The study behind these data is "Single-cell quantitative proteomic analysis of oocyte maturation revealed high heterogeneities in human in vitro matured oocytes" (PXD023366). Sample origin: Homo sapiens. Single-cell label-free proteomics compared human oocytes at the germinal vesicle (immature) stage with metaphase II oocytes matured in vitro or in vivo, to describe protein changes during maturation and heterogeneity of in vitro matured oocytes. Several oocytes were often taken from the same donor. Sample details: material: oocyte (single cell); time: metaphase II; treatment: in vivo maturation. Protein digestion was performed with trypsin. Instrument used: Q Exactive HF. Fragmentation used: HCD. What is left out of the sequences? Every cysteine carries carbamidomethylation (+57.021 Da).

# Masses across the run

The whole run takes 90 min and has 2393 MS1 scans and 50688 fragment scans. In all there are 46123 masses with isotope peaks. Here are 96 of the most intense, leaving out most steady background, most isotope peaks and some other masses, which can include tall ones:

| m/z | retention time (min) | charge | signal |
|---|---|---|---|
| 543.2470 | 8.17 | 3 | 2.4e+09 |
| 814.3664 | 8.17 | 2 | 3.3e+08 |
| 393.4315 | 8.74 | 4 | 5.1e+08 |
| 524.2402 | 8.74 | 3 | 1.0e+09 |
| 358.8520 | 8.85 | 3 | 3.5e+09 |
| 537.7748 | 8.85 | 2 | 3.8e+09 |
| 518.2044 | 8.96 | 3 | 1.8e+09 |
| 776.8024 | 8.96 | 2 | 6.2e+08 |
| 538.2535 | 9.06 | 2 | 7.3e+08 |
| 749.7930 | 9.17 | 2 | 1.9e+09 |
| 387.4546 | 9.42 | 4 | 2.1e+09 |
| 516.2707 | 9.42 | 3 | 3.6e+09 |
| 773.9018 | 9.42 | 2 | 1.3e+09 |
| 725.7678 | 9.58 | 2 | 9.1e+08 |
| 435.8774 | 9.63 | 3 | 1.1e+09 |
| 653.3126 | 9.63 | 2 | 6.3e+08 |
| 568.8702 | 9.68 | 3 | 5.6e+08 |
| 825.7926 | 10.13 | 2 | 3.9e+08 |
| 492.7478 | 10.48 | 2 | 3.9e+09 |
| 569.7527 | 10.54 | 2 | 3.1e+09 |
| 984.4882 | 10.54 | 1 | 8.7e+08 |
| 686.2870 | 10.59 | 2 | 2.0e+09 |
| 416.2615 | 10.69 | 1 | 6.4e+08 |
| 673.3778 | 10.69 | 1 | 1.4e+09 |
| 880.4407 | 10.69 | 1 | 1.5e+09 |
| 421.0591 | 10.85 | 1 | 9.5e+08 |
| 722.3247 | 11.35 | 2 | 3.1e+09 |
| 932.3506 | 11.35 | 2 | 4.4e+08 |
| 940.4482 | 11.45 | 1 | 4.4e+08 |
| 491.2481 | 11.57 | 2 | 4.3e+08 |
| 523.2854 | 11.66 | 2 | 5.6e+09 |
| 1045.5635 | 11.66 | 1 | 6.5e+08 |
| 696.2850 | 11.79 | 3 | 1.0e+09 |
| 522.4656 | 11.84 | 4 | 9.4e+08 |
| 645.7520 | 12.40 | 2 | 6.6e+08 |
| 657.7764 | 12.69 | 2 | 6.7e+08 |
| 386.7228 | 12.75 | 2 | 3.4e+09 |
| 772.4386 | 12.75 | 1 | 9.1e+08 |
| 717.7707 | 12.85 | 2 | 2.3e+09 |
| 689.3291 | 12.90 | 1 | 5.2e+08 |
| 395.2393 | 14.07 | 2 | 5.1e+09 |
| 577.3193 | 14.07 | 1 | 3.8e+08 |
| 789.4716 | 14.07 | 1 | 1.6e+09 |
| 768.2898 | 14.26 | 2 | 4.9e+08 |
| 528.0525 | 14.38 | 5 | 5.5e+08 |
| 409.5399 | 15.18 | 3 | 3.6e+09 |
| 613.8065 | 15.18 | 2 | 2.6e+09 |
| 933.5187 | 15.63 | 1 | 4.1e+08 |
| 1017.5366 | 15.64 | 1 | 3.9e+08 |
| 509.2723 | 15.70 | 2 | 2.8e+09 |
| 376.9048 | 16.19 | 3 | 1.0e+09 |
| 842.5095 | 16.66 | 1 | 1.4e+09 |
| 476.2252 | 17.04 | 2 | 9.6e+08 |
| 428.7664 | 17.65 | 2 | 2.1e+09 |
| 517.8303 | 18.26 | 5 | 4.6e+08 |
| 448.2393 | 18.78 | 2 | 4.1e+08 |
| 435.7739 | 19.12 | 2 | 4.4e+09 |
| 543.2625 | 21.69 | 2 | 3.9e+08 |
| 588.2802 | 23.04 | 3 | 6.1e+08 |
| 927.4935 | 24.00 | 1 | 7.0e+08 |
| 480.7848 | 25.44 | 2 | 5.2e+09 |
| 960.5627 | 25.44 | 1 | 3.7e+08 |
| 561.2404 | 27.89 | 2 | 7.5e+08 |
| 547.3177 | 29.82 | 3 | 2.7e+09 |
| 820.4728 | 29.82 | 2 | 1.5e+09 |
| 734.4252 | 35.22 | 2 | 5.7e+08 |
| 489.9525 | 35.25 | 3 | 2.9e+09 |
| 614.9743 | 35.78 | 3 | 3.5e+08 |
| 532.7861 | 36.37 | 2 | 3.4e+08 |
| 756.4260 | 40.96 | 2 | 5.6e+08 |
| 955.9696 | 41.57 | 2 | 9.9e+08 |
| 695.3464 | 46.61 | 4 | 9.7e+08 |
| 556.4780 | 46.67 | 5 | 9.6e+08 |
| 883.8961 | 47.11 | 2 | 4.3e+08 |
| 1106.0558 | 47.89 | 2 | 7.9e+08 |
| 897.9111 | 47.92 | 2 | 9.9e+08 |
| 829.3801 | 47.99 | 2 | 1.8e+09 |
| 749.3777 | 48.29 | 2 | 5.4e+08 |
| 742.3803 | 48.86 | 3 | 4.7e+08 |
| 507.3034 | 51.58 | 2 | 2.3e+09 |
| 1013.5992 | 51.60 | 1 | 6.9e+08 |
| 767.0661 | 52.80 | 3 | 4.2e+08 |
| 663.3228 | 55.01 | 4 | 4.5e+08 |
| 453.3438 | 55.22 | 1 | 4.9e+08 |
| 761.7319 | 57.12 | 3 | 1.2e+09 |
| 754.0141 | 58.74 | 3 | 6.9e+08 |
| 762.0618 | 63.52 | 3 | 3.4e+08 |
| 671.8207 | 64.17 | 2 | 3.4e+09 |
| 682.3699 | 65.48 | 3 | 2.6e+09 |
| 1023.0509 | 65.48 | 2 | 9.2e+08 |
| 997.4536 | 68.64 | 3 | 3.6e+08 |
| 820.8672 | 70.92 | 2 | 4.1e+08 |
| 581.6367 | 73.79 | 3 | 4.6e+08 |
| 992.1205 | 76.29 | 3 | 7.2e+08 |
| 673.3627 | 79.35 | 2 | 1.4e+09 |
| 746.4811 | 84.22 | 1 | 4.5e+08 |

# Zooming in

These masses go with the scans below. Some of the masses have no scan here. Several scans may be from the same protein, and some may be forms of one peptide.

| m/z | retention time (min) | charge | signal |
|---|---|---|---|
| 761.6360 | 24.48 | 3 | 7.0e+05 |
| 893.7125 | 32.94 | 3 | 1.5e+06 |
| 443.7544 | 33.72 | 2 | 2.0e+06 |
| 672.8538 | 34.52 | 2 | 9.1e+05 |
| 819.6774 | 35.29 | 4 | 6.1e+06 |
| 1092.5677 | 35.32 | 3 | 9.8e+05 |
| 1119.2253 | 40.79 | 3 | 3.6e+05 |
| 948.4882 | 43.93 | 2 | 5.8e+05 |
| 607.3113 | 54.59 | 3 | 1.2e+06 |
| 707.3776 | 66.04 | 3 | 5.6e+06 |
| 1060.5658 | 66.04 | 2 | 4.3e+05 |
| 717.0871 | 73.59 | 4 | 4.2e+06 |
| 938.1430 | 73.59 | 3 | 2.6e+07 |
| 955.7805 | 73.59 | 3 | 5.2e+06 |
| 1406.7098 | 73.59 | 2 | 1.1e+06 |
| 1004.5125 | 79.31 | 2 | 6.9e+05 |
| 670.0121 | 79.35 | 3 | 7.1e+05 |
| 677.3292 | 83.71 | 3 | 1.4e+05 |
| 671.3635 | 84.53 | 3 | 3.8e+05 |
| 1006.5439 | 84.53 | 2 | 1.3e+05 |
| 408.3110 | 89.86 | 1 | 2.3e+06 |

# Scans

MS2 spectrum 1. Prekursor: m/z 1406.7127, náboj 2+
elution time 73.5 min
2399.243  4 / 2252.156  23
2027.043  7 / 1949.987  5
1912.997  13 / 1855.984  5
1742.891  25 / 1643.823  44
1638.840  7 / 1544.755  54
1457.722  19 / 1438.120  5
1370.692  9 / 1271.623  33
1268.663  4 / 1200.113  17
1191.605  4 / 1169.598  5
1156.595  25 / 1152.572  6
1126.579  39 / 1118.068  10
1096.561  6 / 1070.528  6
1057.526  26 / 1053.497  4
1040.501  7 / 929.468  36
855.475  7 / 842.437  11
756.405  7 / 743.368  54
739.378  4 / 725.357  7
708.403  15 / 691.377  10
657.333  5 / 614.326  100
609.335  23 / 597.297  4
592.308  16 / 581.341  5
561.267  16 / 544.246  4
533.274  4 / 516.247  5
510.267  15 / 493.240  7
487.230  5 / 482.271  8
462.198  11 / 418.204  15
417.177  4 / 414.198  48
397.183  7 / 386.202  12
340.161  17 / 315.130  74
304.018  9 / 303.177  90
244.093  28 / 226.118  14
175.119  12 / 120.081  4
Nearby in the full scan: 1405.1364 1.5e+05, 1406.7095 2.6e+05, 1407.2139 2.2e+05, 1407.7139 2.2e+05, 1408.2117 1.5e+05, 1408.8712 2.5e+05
Peak identities:
| m/z | ion |
|---|---|
| 175.119 | y1 |
| 303.177 | y2 |
| 418.204 | y3 |
| 614.326 | y5 |
| 743.368 | y6 |
| 842.437 | y7 |
| 929.468 | y8 |
| 1057.526 | y9 |
| 1156.595 | y10 |
| 1271.623 | y11 |
| 1370.692 | y12 |
| 1457.722 | y13 |
| 1544.755 | y14 |
| 1643.823 | y15 |
| 1742.891 | y16 |
| 1855.984 | y17 |
| 1912.997 | y18 |
| 2027.043 | y19 |
| 2252.156 | y21 |
| 1126.579 | y21²⁺ |
| 1200.113 | y22²⁺ |
| 244.093 | b2 |
| 315.130 | b3 |
| 414.198 | b4 |
| 561.267 | b5 |
| 1070.528 | b10 |
| 1169.598 | b11 |
| 1268.663 | b12 |
| 597.297 | y5-NH3 |
| 725.357 | y6-H2O |
| 1040.501 | y9-NH3 |
| 1118.068 | y21-NH3²⁺ |
| 1191.605 | y22-NH3²⁺ |
| 1053.497 | b10-NH3 |
| 1152.572 | b11-NH3 |
| 386.202 | a4 |
| 533.274 | a5 |
| 226.118 | internal-PQ |
| 340.161 | internal-PQN |
| 397.183 | internal-PQNG |
| 487.230 | internal-FPQN |
| 510.267 | internal-PQNGL |
| 609.335 | internal-PQNGLV |
| 120.081 | Imm-F |
Sequences that fit:
- DQAVFPQNGLVVSSVDVQSVEPVDQR (confidence 99%)

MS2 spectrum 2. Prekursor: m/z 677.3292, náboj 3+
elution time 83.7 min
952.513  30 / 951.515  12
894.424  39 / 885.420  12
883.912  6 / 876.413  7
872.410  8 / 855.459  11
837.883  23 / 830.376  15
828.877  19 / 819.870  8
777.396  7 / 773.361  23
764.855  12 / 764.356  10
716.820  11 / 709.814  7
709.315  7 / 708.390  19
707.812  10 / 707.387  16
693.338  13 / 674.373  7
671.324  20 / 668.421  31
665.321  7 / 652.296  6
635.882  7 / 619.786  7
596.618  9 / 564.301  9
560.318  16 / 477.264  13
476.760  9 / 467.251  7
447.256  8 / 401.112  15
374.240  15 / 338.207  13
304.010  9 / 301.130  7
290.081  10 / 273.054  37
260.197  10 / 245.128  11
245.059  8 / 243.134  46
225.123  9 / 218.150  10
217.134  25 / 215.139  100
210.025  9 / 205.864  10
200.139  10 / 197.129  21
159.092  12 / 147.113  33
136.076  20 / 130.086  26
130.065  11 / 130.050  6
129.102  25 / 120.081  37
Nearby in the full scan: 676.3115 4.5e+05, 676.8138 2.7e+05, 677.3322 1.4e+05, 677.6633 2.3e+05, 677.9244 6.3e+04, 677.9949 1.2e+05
Peak identities:
| m/z | ion |
|---|---|
| 147.113 | y1 |
| 218.150 | y2 |
| 477.264 | y5 |
| 564.301 | y6 |
| 693.338 | y7 |
| 716.820 | y14²⁺ |
| 773.361 | y15²⁺ |
| 837.883 | y16²⁺ |
| 894.424 | y17²⁺ |
| 596.618 | y17³⁺ |
| 243.134 | b2 |
| 129.102 | y1-H2O |
| 130.086 | y1-NH3 |
| 200.139 | y2-H2O |
| 707.812 | y14-H2O²⁺ |
| 764.356 | y15-H2O²⁺ |
| 764.855 | y15-NH3²⁺ |
| 828.877 | y16-H2O²⁺ |
| 885.420 | y17-H2O²⁺ |
| 225.123 | b2-H2O |
| 338.207 | b3-H2O |
| 467.251 | b4-H2O |
| 215.139 | a2 |
| 671.324 | precursor-H2O³⁺ |
Sequences that fit:
- ELLELEALSMAVESTGTAK and a calcium ion in place of two protons (+37.947 Da), position not fixed by the fragments (confidence 90%)

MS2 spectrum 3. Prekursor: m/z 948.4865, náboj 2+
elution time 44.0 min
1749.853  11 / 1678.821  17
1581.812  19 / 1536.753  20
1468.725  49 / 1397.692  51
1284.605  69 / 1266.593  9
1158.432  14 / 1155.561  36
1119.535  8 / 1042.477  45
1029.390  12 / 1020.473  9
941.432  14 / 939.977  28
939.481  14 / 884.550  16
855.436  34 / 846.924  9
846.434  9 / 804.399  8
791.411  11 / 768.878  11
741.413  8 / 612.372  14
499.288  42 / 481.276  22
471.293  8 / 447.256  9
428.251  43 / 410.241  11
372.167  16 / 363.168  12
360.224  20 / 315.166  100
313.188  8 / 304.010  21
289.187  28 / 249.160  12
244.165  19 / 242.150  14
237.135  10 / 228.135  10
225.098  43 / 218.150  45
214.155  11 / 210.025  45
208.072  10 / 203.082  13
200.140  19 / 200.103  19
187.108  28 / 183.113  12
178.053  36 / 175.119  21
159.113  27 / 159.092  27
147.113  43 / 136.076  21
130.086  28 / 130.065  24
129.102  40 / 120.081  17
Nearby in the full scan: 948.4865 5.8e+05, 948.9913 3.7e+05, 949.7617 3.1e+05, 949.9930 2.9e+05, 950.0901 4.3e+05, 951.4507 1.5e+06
Peak identities:
| m/z | ion |
|---|---|
| 147.113 | y1 |
| 218.150 | y2 |
| 289.187 | y3 |
| 360.224 | y4 |
| 941.432 | y9 |
| 1042.477 | y10 |
| 1155.561 | y11 |
| 1284.605 | y12 |
| 1397.692 | y13 |
| 1468.725 | y14 |
| 1581.812 | y15 |
| 791.411 | y15²⁺ |
| 855.436 | y16²⁺ |
| 187.108 | b2 |
| 315.166 | b3 |
| 428.251 | b4 |
| 499.288 | b5 |
| 612.372 | b6 |
| 741.413 | b7 |
| 1536.753 | b14 |
| 1678.821 | b16 |
| 1749.853 | b17 |
| 129.102 | y1-H2O |
| 130.086 | y1-NH3 |
| 200.140 | y2-H2O |
| 1266.593 | y12-H2O |
| 846.434 | y16-H2O²⁺ |
| 846.924 | y16-NH3²⁺ |
| 410.241 | b4-H2O |
| 481.276 | b5-H2O |
| 159.113 | a2 |
| 471.293 | a5 |
| 939.481 | precursor-H2O²⁺ |
| 939.977 | precursor-NH3²⁺ |
| 214.155 | internal-QL-CO |
| 228.135 | internal-VQ |
| 242.150 | internal-QL |
| 313.188 | internal-QLA |
Sequences that fit:
- SVQLAIEITTNSQEAAAK plus a sodium ion in place of a proton (+21.982 Da), site not determined (confidence 90%)

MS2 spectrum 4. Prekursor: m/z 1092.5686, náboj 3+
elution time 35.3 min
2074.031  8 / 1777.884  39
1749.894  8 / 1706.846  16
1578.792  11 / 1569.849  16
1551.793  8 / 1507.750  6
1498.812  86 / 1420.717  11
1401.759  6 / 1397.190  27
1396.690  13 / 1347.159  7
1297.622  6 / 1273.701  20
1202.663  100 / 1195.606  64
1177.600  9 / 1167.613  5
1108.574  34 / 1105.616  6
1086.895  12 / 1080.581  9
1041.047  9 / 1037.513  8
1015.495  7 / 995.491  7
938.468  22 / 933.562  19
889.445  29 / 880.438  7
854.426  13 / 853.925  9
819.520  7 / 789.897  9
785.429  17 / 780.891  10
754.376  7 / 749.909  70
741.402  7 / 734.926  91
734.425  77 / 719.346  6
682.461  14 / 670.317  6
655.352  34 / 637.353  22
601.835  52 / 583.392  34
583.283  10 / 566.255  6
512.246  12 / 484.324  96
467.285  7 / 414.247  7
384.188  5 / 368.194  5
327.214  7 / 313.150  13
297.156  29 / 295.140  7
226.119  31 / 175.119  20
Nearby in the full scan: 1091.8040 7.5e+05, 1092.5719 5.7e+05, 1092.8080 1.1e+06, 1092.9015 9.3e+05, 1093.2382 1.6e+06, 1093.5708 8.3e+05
Peak identities:
| m/z | ion |
|---|---|
| 175.119 | y1 |
| 484.324 | y4 |
| 583.392 | y5 |
| 682.461 | y6 |
| 819.520 | y7 |
| 933.562 | y8 |
| 467.285 | y8²⁺ |
| 1105.616 | y10 |
| 1202.663 | y11 |
| 601.835 | y11²⁺ |
| 1273.701 | y12 |
| 637.353 | y12²⁺ |
| 1401.759 | y13 |
| 1498.812 | y14 |
| 749.909 | y14²⁺ |
| 1569.849 | y15 |
| 785.429 | y15²⁺ |
| 1041.047 | y20²⁺ |
| 327.214 | b3 |
| 414.247 | b4 |
| 655.352 | b7 |
| 938.468 | b10 |
| 995.491 | b11 |
| 1108.574 | b12 |
| 1195.606 | b13 |
| 1420.717 | b15 |
| 1507.750 | b16 |
| 754.376 | b16²⁺ |
| 1578.792 | b17 |
| 789.897 | b17²⁺ |
| 1706.846 | b18 |
| 853.925 | b18²⁺ |
| 1777.884 | b19 |
| 889.445 | b19²⁺ |
| 2074.031 | b22 |
| 1037.513 | b22²⁺ |
| 1297.622 | b27²⁺ |
| 1347.159 | b28²⁺ |
| 1396.690 | b29²⁺ |
| 741.402 | y14-NH3²⁺ |
| 1551.793 | y32-NH3²⁺ |
| 368.194 | b8-NH3²⁺ |
| 1177.600 | b13-H2O |
| 780.891 | b17-H2O²⁺ |
| 880.438 | b19-H2O²⁺ |
| 1080.581 | a12 |
| 1167.613 | a13 |
| 1749.894 | a19 |
| 1086.895 | precursor-NH3³⁺ |
| 226.119 | internal-PQ |
| 295.140 | internal-SPQ-H2O |
| 297.156 | internal-QAP |
| 313.150 | internal-SPQ |
| 384.188 | internal-PQSA |
| 512.246 | internal-PQSAQ |
| 566.255 | internal-PQAPGD |
| 583.283 | internal-PQSAQA |
| 854.426 | b18²⁺ isotope |
| 1397.190 | b29²⁺ isotope |
Sequences that fit:
- RVASGPSPGEGISPQSAQAPQAPGDNHVVPVLR (confidence 99%)

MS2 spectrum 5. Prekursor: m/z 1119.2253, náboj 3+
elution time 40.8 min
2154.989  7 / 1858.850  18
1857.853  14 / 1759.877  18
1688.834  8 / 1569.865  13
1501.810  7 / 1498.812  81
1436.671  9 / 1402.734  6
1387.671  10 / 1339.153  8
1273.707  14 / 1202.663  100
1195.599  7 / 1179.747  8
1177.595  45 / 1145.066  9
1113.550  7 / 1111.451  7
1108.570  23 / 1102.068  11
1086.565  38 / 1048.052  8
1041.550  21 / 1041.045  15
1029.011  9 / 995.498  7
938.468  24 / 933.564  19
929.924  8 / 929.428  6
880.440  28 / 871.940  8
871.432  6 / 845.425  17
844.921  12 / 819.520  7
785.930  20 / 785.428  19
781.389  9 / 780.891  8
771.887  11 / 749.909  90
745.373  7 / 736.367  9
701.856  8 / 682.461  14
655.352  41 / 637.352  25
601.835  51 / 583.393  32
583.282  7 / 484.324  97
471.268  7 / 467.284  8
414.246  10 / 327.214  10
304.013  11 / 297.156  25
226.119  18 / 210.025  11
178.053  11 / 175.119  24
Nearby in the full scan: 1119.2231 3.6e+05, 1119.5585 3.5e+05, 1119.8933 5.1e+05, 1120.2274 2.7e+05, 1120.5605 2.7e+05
Against scan 4, this peptide measures about 79.97 Da heavier. The peaks in common include that scan's y11, y11²⁺, y12, y12²⁺, y14, y14²⁺, y15²⁺ and y20²⁺. Moved by the same mass, divided by the ion's charge: scan 4's b19 to 1857.853, b19²⁺ to 929.428, b29²⁺ to 1436.671.
Peak identities:
| m/z | ion |
|---|---|
| 175.119 | y1 |
| 484.324 | y4 |
| 583.393 | y5 |
| 682.461 | y6 |
| 819.520 | y7 |
| 933.564 | y8 |
| 467.284 | y8²⁺ |
| 1202.663 | y11 |
| 601.835 | y11²⁺ |
| 1273.707 | y12 |
| 637.352 | y12²⁺ |
| 1498.812 | y14 |
| 749.909 | y14²⁺ |
| 785.428 | y15²⁺ |
| 1041.045 | y20²⁺ |
| 327.214 | b3 |
| 414.246 | b4 |
| 471.268 | b5 |
| 655.352 | b7 |
| 938.468 | b10 |
| 995.498 | b11 |
| 1108.570 | b12 |
| 1857.853 | b19 |
| 929.428 | b19²⁺ |
| 1436.671 | b29²⁺ |
| 1177.595 | b13-H3PO4 |
| 701.856 | b15-H3PO4²⁺ |
| 745.373 | b16-H3PO4²⁺ |
| 780.891 | b17-H3PO4²⁺ |
| 1688.834 | b18-H3PO4 |
| 844.921 | b18-H3PO4²⁺ |
| 1759.877 | b19-H3PO4 |
| 880.440 | b19-H3PO4²⁺ |
| 1086.565 | precursor-H3PO4³⁺ |
| 1113.550 | precursor-NH3³⁺ |
| 226.119 | internal-PQ |
| 297.156 | internal-QAP |
| 583.282 | internal-PQSAQA |
| 781.389 | b17-H3PO4²⁺ isotope |
| 785.930 | y15²⁺ isotope |
| 845.425 | b18-H3PO4²⁺ isotope |
| 929.924 | b19²⁺ isotope |
| 1041.550 | y20²⁺ isotope |
| 1858.850 | b19 isotope |
Sequences that fit:
- RVASGPSPGEGIS[+79.9663]PQSAQAPQAPGDNHVVPVLR (confidence 98%)

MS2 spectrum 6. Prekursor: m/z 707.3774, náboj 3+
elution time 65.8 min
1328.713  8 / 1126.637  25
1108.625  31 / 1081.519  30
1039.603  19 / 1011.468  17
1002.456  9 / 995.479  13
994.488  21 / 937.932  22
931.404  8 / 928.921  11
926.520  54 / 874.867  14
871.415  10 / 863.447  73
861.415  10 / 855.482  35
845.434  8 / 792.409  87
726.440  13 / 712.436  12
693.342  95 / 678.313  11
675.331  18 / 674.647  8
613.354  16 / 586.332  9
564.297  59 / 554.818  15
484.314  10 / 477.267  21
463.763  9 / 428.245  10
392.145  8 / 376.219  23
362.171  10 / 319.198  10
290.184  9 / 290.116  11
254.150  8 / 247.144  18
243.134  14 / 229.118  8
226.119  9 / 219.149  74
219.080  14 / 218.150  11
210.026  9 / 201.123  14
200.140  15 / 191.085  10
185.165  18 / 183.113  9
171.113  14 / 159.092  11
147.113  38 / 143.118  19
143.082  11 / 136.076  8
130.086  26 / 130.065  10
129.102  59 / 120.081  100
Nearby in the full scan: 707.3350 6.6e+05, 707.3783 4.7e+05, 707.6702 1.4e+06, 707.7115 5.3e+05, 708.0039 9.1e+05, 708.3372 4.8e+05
Relative to scan 2, the neutral mass is about 90.14 Da heavier. The peaks in common include scan 2's y1, y2, y5, y6 and y7.
Peak identities:
| m/z | ion |
|---|---|
| 147.113 | y1 |
| 218.150 | y2 |
| 319.198 | y3 |
| 376.219 | y4 |
| 477.267 | y5 |
| 564.297 | y6 |
| 693.342 | y7 |
| 792.409 | y8 |
| 863.447 | y9 |
| 994.488 | y10 |
| 1081.519 | y11 |
| 484.314 | b4 |
| 613.354 | b5 |
| 726.440 | b6 |
| 855.482 | b7 |
| 428.245 | b7²⁺ |
| 926.520 | b8 |
| 463.763 | b8²⁺ |
| 1039.603 | b9 |
| 1126.637 | b10 |
| 1328.713 | b12 |
| 129.102 | y1-H2O |
| 130.086 | y1-NH3 |
| 200.140 | y2-H2O |
| 201.123 | y2-NH3 |
| 675.331 | y7-H2O |
| 845.434 | y9-H2O |
| 1108.625 | b10-H2O |
| 554.818 | b10-H2O²⁺ |
| 143.118 | internal-AV-CO |
| 171.113 | internal-AV |
| 191.085 | internal-SM-CO |
| 219.080 | internal-SM |
| 229.118 | internal-VE |
| 243.134 | internal-EL |
| 290.116 | internal-SMA |
Sequences that fit:
- KELLELEALSMAVESTGTAK (confidence 99%)

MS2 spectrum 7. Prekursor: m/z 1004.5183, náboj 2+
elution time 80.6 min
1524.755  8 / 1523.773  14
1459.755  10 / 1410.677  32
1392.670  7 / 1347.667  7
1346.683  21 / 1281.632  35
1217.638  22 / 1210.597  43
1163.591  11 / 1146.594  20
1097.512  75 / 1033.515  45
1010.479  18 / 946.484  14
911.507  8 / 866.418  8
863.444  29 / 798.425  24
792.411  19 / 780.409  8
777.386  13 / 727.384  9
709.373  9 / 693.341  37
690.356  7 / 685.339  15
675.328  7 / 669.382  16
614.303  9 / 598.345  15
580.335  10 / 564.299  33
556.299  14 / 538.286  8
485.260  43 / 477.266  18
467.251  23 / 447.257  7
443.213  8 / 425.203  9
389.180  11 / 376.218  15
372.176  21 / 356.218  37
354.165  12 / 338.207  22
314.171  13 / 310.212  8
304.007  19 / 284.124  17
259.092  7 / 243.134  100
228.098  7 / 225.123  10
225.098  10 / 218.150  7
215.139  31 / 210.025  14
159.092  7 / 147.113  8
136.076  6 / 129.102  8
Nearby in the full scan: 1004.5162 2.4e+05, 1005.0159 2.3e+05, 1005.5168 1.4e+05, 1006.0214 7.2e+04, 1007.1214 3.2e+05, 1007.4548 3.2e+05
Relative to scan 2, this peptide measures about 21.94 Da lighter. Recurring here: scan 2's b2, y1, y2, y5, y6 and y7.
Peak identities:
| m/z | ion |
|---|---|
| 147.113 | y1 |
| 218.150 | y2 |
| 376.218 | y4 |
| 477.266 | y5 |
| 564.299 | y6 |
| 693.341 | y7 |
| 792.411 | y8 |
| 863.444 | y9 |
| 1010.479 | y10 |
| 1097.512 | y11 |
| 1210.597 | y12 |
| 1281.632 | y13 |
| 1410.677 | y14 |
| 1523.773 | y15 |
| 243.134 | b2 |
| 356.218 | b3 |
| 485.260 | b4 |
| 598.345 | b5 |
| 727.384 | b6 |
| 798.425 | b7 |
| 911.507 | b8 |
| 129.102 | y1-H2O |
| 675.328 | y7-H2O |
| 946.484 | y10-CH4SO |
| 1033.515 | y11-CH4SO |
| 1146.594 | y12-CH4SO |
| 1217.638 | y13-CH4SO |
| 1346.683 | y14-CH4SO |
| 1392.670 | y14-H2O |
| 1459.755 | y15-CH4SO |
| 225.123 | b2-H2O |
| 338.207 | b3-H2O |
| 467.251 | b4-H2O |
| 580.335 | b5-H2O |
| 709.373 | b6-H2O |
| 780.409 | b7-H2O |
| 215.139 | a2 |
| 314.171 | internal-LEA |
| 354.165 | internal-ELE-H2O |
| 372.176 | internal-ELE |
| 443.213 | internal-ELEA |
Sequences that fit:
- ELLELEALSM[+15.9949]AVESTGTAK (confidence 99%)

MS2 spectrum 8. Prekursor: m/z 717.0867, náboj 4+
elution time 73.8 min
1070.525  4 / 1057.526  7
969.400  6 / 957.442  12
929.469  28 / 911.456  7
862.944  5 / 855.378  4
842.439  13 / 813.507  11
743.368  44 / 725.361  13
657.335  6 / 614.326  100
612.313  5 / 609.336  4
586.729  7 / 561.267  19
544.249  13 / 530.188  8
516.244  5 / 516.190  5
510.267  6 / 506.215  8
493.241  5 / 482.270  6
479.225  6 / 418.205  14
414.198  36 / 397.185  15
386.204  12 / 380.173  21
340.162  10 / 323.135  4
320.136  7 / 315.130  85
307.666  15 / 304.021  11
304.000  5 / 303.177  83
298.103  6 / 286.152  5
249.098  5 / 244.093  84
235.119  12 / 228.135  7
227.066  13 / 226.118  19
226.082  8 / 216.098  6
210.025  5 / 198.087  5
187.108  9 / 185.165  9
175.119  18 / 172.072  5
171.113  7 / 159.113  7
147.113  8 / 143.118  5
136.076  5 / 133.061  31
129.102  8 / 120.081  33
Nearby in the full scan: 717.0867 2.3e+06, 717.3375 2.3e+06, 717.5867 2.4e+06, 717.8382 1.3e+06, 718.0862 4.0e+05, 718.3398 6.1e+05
Compared with scan 1, this peptide measures about 52.91 Da heavier. Recurring here: scan 1's y1, y2, y3, y5, y6, y7, y8 and y9.
Peak identities:
| m/z | ion |
|---|---|
| 175.119 | y1 |
| 303.177 | y2 |
| 418.205 | y3 |
| 614.326 | y5 |
| 307.666 | y5²⁺ |
| 743.368 | y6 |
| 842.439 | y7 |
| 929.469 | y8 |
| 1057.526 | y9 |
| 244.093 | b2 |
| 315.130 | b3 |
| 414.198 | b4 |
| 561.267 | b5 |
| 957.442 | b9 |
| 1070.525 | b10 |
| 286.152 | y2-NH3 |
| 725.361 | y6-H2O |
| 911.456 | y8-H2O |
| 226.082 | b2-H2O |
| 227.066 | b2-NH3 |
| 298.103 | b3-NH3 |
| 216.098 | a2 |
| 386.204 | a4 |
| 143.118 | internal-AV-CO |
| 159.113 | internal-VS-CO |
| 171.113 | internal-AV |
| 172.072 | internal-NG |
| 187.108 | internal-VS |
| 226.118 | internal-PQ |
| 228.135 | internal-VQ |
| 340.162 | internal-PQN |
| 397.185 | internal-PQNG |
| 510.267 | internal-PQNGL |
| 609.336 | internal-PQNGLV |
| 120.081 | Imm-F |
Sequences that fit:
- DQAVFPQNGLVVSSVDVQSVEPVDQR and an iron(III) ion in place of three protons (+52.911 Da), position not fixed by the fragments (confidence 90%)

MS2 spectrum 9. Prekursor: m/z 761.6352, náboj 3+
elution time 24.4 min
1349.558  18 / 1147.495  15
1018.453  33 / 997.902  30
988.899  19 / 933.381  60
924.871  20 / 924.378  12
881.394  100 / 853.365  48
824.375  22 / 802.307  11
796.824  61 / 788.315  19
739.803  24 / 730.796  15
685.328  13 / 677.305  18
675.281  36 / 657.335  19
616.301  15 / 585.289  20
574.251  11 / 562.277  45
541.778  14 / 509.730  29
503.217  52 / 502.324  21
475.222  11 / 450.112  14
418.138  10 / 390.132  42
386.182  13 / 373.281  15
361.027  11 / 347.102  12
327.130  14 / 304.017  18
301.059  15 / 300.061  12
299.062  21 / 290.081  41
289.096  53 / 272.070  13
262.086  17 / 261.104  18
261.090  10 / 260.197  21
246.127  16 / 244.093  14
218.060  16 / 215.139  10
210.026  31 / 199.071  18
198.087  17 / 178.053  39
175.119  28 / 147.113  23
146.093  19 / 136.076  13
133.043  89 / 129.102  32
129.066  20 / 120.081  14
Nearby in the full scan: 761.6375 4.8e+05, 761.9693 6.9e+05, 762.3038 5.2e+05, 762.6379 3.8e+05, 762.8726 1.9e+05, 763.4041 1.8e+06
Peak identities:
| m/z | ion |
|---|---|
| 175.119 | y1 |
| 562.277 | y4 |
| 677.305 | y5 |
| 824.375 | y6 |
| 881.394 | y7 |
| 1018.453 | y8 |
| 509.730 | y8²⁺ |
| 1147.495 | y9 |
| 574.251 | y9²⁺ |
| 1349.558 | y11 |
| 675.281 | y11²⁺ |
| 739.803 | y12²⁺ |
| 796.824 | y13²⁺ |
| 853.365 | y14²⁺ |
| 933.381 | y15²⁺ |
| 997.902 | y16²⁺ |
| 129.066 | b2 |
| 289.096 | b3 |
| 418.138 | b4 |
| 730.796 | y12-H2O²⁺ |
| 788.315 | y13-NH3²⁺ |
| 924.378 | y15-H2O²⁺ |
| 924.871 | y15-NH3²⁺ |
| 988.899 | y16-H2O²⁺ |
| 261.104 | a3 |
| 218.060 | internal-GC |
| 244.093 | internal-NE |
| 262.086 | internal-CE-CO |
| 272.070 | internal-CE-H2O |
| 290.081 | internal-CE |
| 347.102 | internal-GCE |
| 450.112 | internal-CEC |
| 120.081 | Imm-F |
| 133.043 | Imm-C(cam) |
Sequences that fit:
- AGCECLNESDEHGFDNCLR (confidence 99%)

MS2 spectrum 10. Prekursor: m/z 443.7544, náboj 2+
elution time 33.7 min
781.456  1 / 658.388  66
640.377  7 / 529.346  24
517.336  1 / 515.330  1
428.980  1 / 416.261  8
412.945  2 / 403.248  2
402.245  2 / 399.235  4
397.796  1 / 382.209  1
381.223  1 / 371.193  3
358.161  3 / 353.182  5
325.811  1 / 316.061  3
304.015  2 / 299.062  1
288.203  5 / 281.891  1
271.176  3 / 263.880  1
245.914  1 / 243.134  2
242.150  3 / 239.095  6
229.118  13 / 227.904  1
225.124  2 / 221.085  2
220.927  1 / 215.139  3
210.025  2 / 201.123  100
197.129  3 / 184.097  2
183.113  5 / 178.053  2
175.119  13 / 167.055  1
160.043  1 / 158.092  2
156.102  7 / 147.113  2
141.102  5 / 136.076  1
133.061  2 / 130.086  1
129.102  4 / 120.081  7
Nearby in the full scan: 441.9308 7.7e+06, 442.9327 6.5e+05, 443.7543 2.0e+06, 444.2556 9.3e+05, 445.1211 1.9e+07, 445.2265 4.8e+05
Peak identities:
| m/z | ion |
|---|---|
| 175.119 | y1 |
| 288.203 | y2 |
| 416.261 | y3 |
| 529.346 | y4 |
| 658.388 | y5 |
| 229.118 | b2 |
| 358.161 | b3 |
| 158.092 | y1-NH3 |
| 271.176 | y2-NH3 |
| 399.235 | y3-NH3 |
| 640.377 | y5-H2O |
| 201.123 | a2 |
| 215.139 | internal-IE-CO |
| 225.124 | internal-IE-H2O |
| 242.150 | internal-LQ |
| 243.134 | internal-IE |
| 353.182 | internal-ELQ-H2O |
| 371.193 | internal-ELQ |
Sequences that fit:
- DIELQIR (confidence 95%)

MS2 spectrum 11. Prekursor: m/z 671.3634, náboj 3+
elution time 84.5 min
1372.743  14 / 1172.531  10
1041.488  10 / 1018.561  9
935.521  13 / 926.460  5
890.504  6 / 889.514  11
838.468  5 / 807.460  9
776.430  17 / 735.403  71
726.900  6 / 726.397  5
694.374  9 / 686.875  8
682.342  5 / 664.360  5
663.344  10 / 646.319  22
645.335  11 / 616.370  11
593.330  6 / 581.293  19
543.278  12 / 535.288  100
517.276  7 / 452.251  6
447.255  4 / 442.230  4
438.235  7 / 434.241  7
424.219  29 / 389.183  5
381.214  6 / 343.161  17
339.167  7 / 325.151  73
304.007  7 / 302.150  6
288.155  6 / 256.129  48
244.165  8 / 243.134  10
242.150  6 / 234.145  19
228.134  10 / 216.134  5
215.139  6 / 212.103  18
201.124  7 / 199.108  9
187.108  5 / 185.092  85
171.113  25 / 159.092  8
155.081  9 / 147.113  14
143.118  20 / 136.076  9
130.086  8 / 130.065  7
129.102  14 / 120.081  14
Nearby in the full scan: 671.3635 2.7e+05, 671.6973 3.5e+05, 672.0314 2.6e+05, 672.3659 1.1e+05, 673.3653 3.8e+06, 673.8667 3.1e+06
Peak identities:
| m/z | ion |
|---|---|
| 147.113 | y1 |
| 234.145 | y2 |
| 381.214 | y3 |
| 438.235 | y4 |
| 535.288 | y5 |
| 663.344 | y6 |
| 776.430 | y7 |
| 889.514 | y8 |
| 1018.561 | y9 |
| 1372.743 | y13 |
| 686.875 | y13²⁺ |
| 735.403 | y14²⁺ |
| 185.092 | b2 |
| 256.129 | b3 |
| 343.161 | b4 |
| 442.230 | b5 |
| 543.278 | b6 |
| 129.102 | y1-H2O |
| 130.086 | y1-NH3 |
| 216.134 | y2-H2O |
| 517.276 | y5-H2O |
| 645.335 | y6-H2O |
| 646.319 | y6-NH3 |
| 726.397 | y14-H2O²⁺ |
| 325.151 | b4-H2O |
| 424.219 | b5-H2O |
| 228.134 | a3 |
| 155.081 | internal-PG |
| 187.108 | internal-SV |
| 199.108 | internal-TP |
| 201.124 | internal-VT |
| 215.139 | internal-LE-CO |
| 242.150 | internal-LQ |
| 243.134 | internal-LE |
| 288.155 | internal-SVT |
| 302.150 | internal-PGF |
| 339.167 | internal-PPGS |
| 389.183 | internal-PGFS |
| 452.251 | internal-PPGSL |
| 581.293 | internal-PPGSLE |
| 120.081 | Imm-F |
| 726.900 | y14-H2O²⁺ isotope |
Sequences that fit:
- [+42.0106]-AAASVTPPGSLELLQPGFSK (confidence 99%)
Another precursor seems to contribute: AVMDDFAAFVEK, 2+, precursor 671.82. Ions: b2 171.113, y5 593.330, y8 926.460, y9 1041.488, y10 1172.531

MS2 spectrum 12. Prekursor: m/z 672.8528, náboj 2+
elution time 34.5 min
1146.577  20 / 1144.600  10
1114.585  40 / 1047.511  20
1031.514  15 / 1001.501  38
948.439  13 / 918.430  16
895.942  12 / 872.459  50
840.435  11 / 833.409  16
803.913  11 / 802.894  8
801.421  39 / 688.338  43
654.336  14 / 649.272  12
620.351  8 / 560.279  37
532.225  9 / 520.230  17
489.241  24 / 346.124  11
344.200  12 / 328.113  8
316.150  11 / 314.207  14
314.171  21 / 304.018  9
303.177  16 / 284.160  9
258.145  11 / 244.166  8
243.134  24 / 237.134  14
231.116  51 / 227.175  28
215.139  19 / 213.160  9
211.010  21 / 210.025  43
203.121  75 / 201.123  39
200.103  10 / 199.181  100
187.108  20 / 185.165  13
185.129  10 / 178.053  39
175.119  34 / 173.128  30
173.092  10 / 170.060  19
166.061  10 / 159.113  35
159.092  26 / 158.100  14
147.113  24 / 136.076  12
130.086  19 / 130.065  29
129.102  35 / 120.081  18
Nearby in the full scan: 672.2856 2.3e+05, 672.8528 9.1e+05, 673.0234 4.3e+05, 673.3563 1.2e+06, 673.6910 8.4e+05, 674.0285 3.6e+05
Peak identities:
| m/z | ion |
|---|---|
| 175.119 | y1 |
| 303.177 | y2 |
| 489.241 | y4 |
| 560.279 | y5 |
| 688.338 | y6 |
| 801.421 | y7 |
| 872.459 | y8 |
| 1001.501 | y9 |
| 1114.585 | y10 |
| 231.116 | b2 |
| 344.200 | b3 |
| 203.121 | a2 |
| 314.171 | internal-LEA |
Sequences that fit:
- MVLEALQAGEQR (confidence 99%)

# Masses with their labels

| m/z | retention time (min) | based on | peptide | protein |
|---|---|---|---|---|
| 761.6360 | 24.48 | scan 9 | AGCECLNESDEHGFDNCLR | TXNL1 |
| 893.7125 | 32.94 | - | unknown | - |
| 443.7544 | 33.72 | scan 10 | DIELQIR | DNM1L |
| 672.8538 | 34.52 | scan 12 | MVLEALQAGEQR | H1-8 |
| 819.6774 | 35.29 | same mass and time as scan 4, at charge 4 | RVASGPSPGEGISPQSAQAPQAPGDNHVVPVLR | MVP |
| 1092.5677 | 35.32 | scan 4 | RVASGPSPGEGISPQSAQAPQAPGDNHVVPVLR | MVP |
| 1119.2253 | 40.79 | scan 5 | RVASGPSPGEGIS[+79.9663]PQSAQAPQAPGDNHVVPVLR | MVP |
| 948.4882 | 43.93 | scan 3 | SVQLAIEITTNSQEAAAK with a sodium ion in place of a proton (+21.982 Da) (unlocalised) | MVP |
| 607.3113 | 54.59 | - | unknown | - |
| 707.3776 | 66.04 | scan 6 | KELLELEALSMAVESTGTAK | MVP |
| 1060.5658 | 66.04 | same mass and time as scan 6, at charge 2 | KELLELEALSMAVESTGTAK | MVP |
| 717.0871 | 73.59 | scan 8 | DQAVFPQNGLVVSSVDVQSVEPVDQR, carrying an iron(III) ion in place of three protons (+52.911 Da) at an undetermined site | MVP |
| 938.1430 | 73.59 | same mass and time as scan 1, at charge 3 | DQAVFPQNGLVVSSVDVQSVEPVDQR | MVP |
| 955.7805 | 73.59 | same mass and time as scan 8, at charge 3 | DQAVFPQNGLVVSSVDVQSVEPVDQR + an iron(III) ion in place of three protons (+52.911 Da) (site open) | MVP |
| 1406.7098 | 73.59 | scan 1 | DQAVFPQNGLVVSSVDVQSVEPVDQR | MVP |
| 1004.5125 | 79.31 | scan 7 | ELLELEALSM[+15.9949]AVESTGTAK | MVP |
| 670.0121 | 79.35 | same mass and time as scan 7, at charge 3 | ELLELEALSM[+15.9949]AVESTGTAK | MVP |
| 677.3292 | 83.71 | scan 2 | ELLELEALSMAVESTGTAK, carrying a calcium ion in place of two protons (+37.947 Da) at an undetermined site | MVP |
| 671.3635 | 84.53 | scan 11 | [+42.0106]-AAASVTPPGSLELLQPGFSK | TRAF2 |
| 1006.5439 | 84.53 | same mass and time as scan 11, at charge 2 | [+42.0106]-AAASVTPPGSLELLQPGFSK | TRAF2 |
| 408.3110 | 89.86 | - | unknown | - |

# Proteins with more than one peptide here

- Scans 1, 2, 3, 4, 5, 6, 7 and 8: 5 peptides of Major vault protein (MVP, Q14764). These scans cover residues 624-649, 657-674, 704-723 and 861-893 of its 893 residues.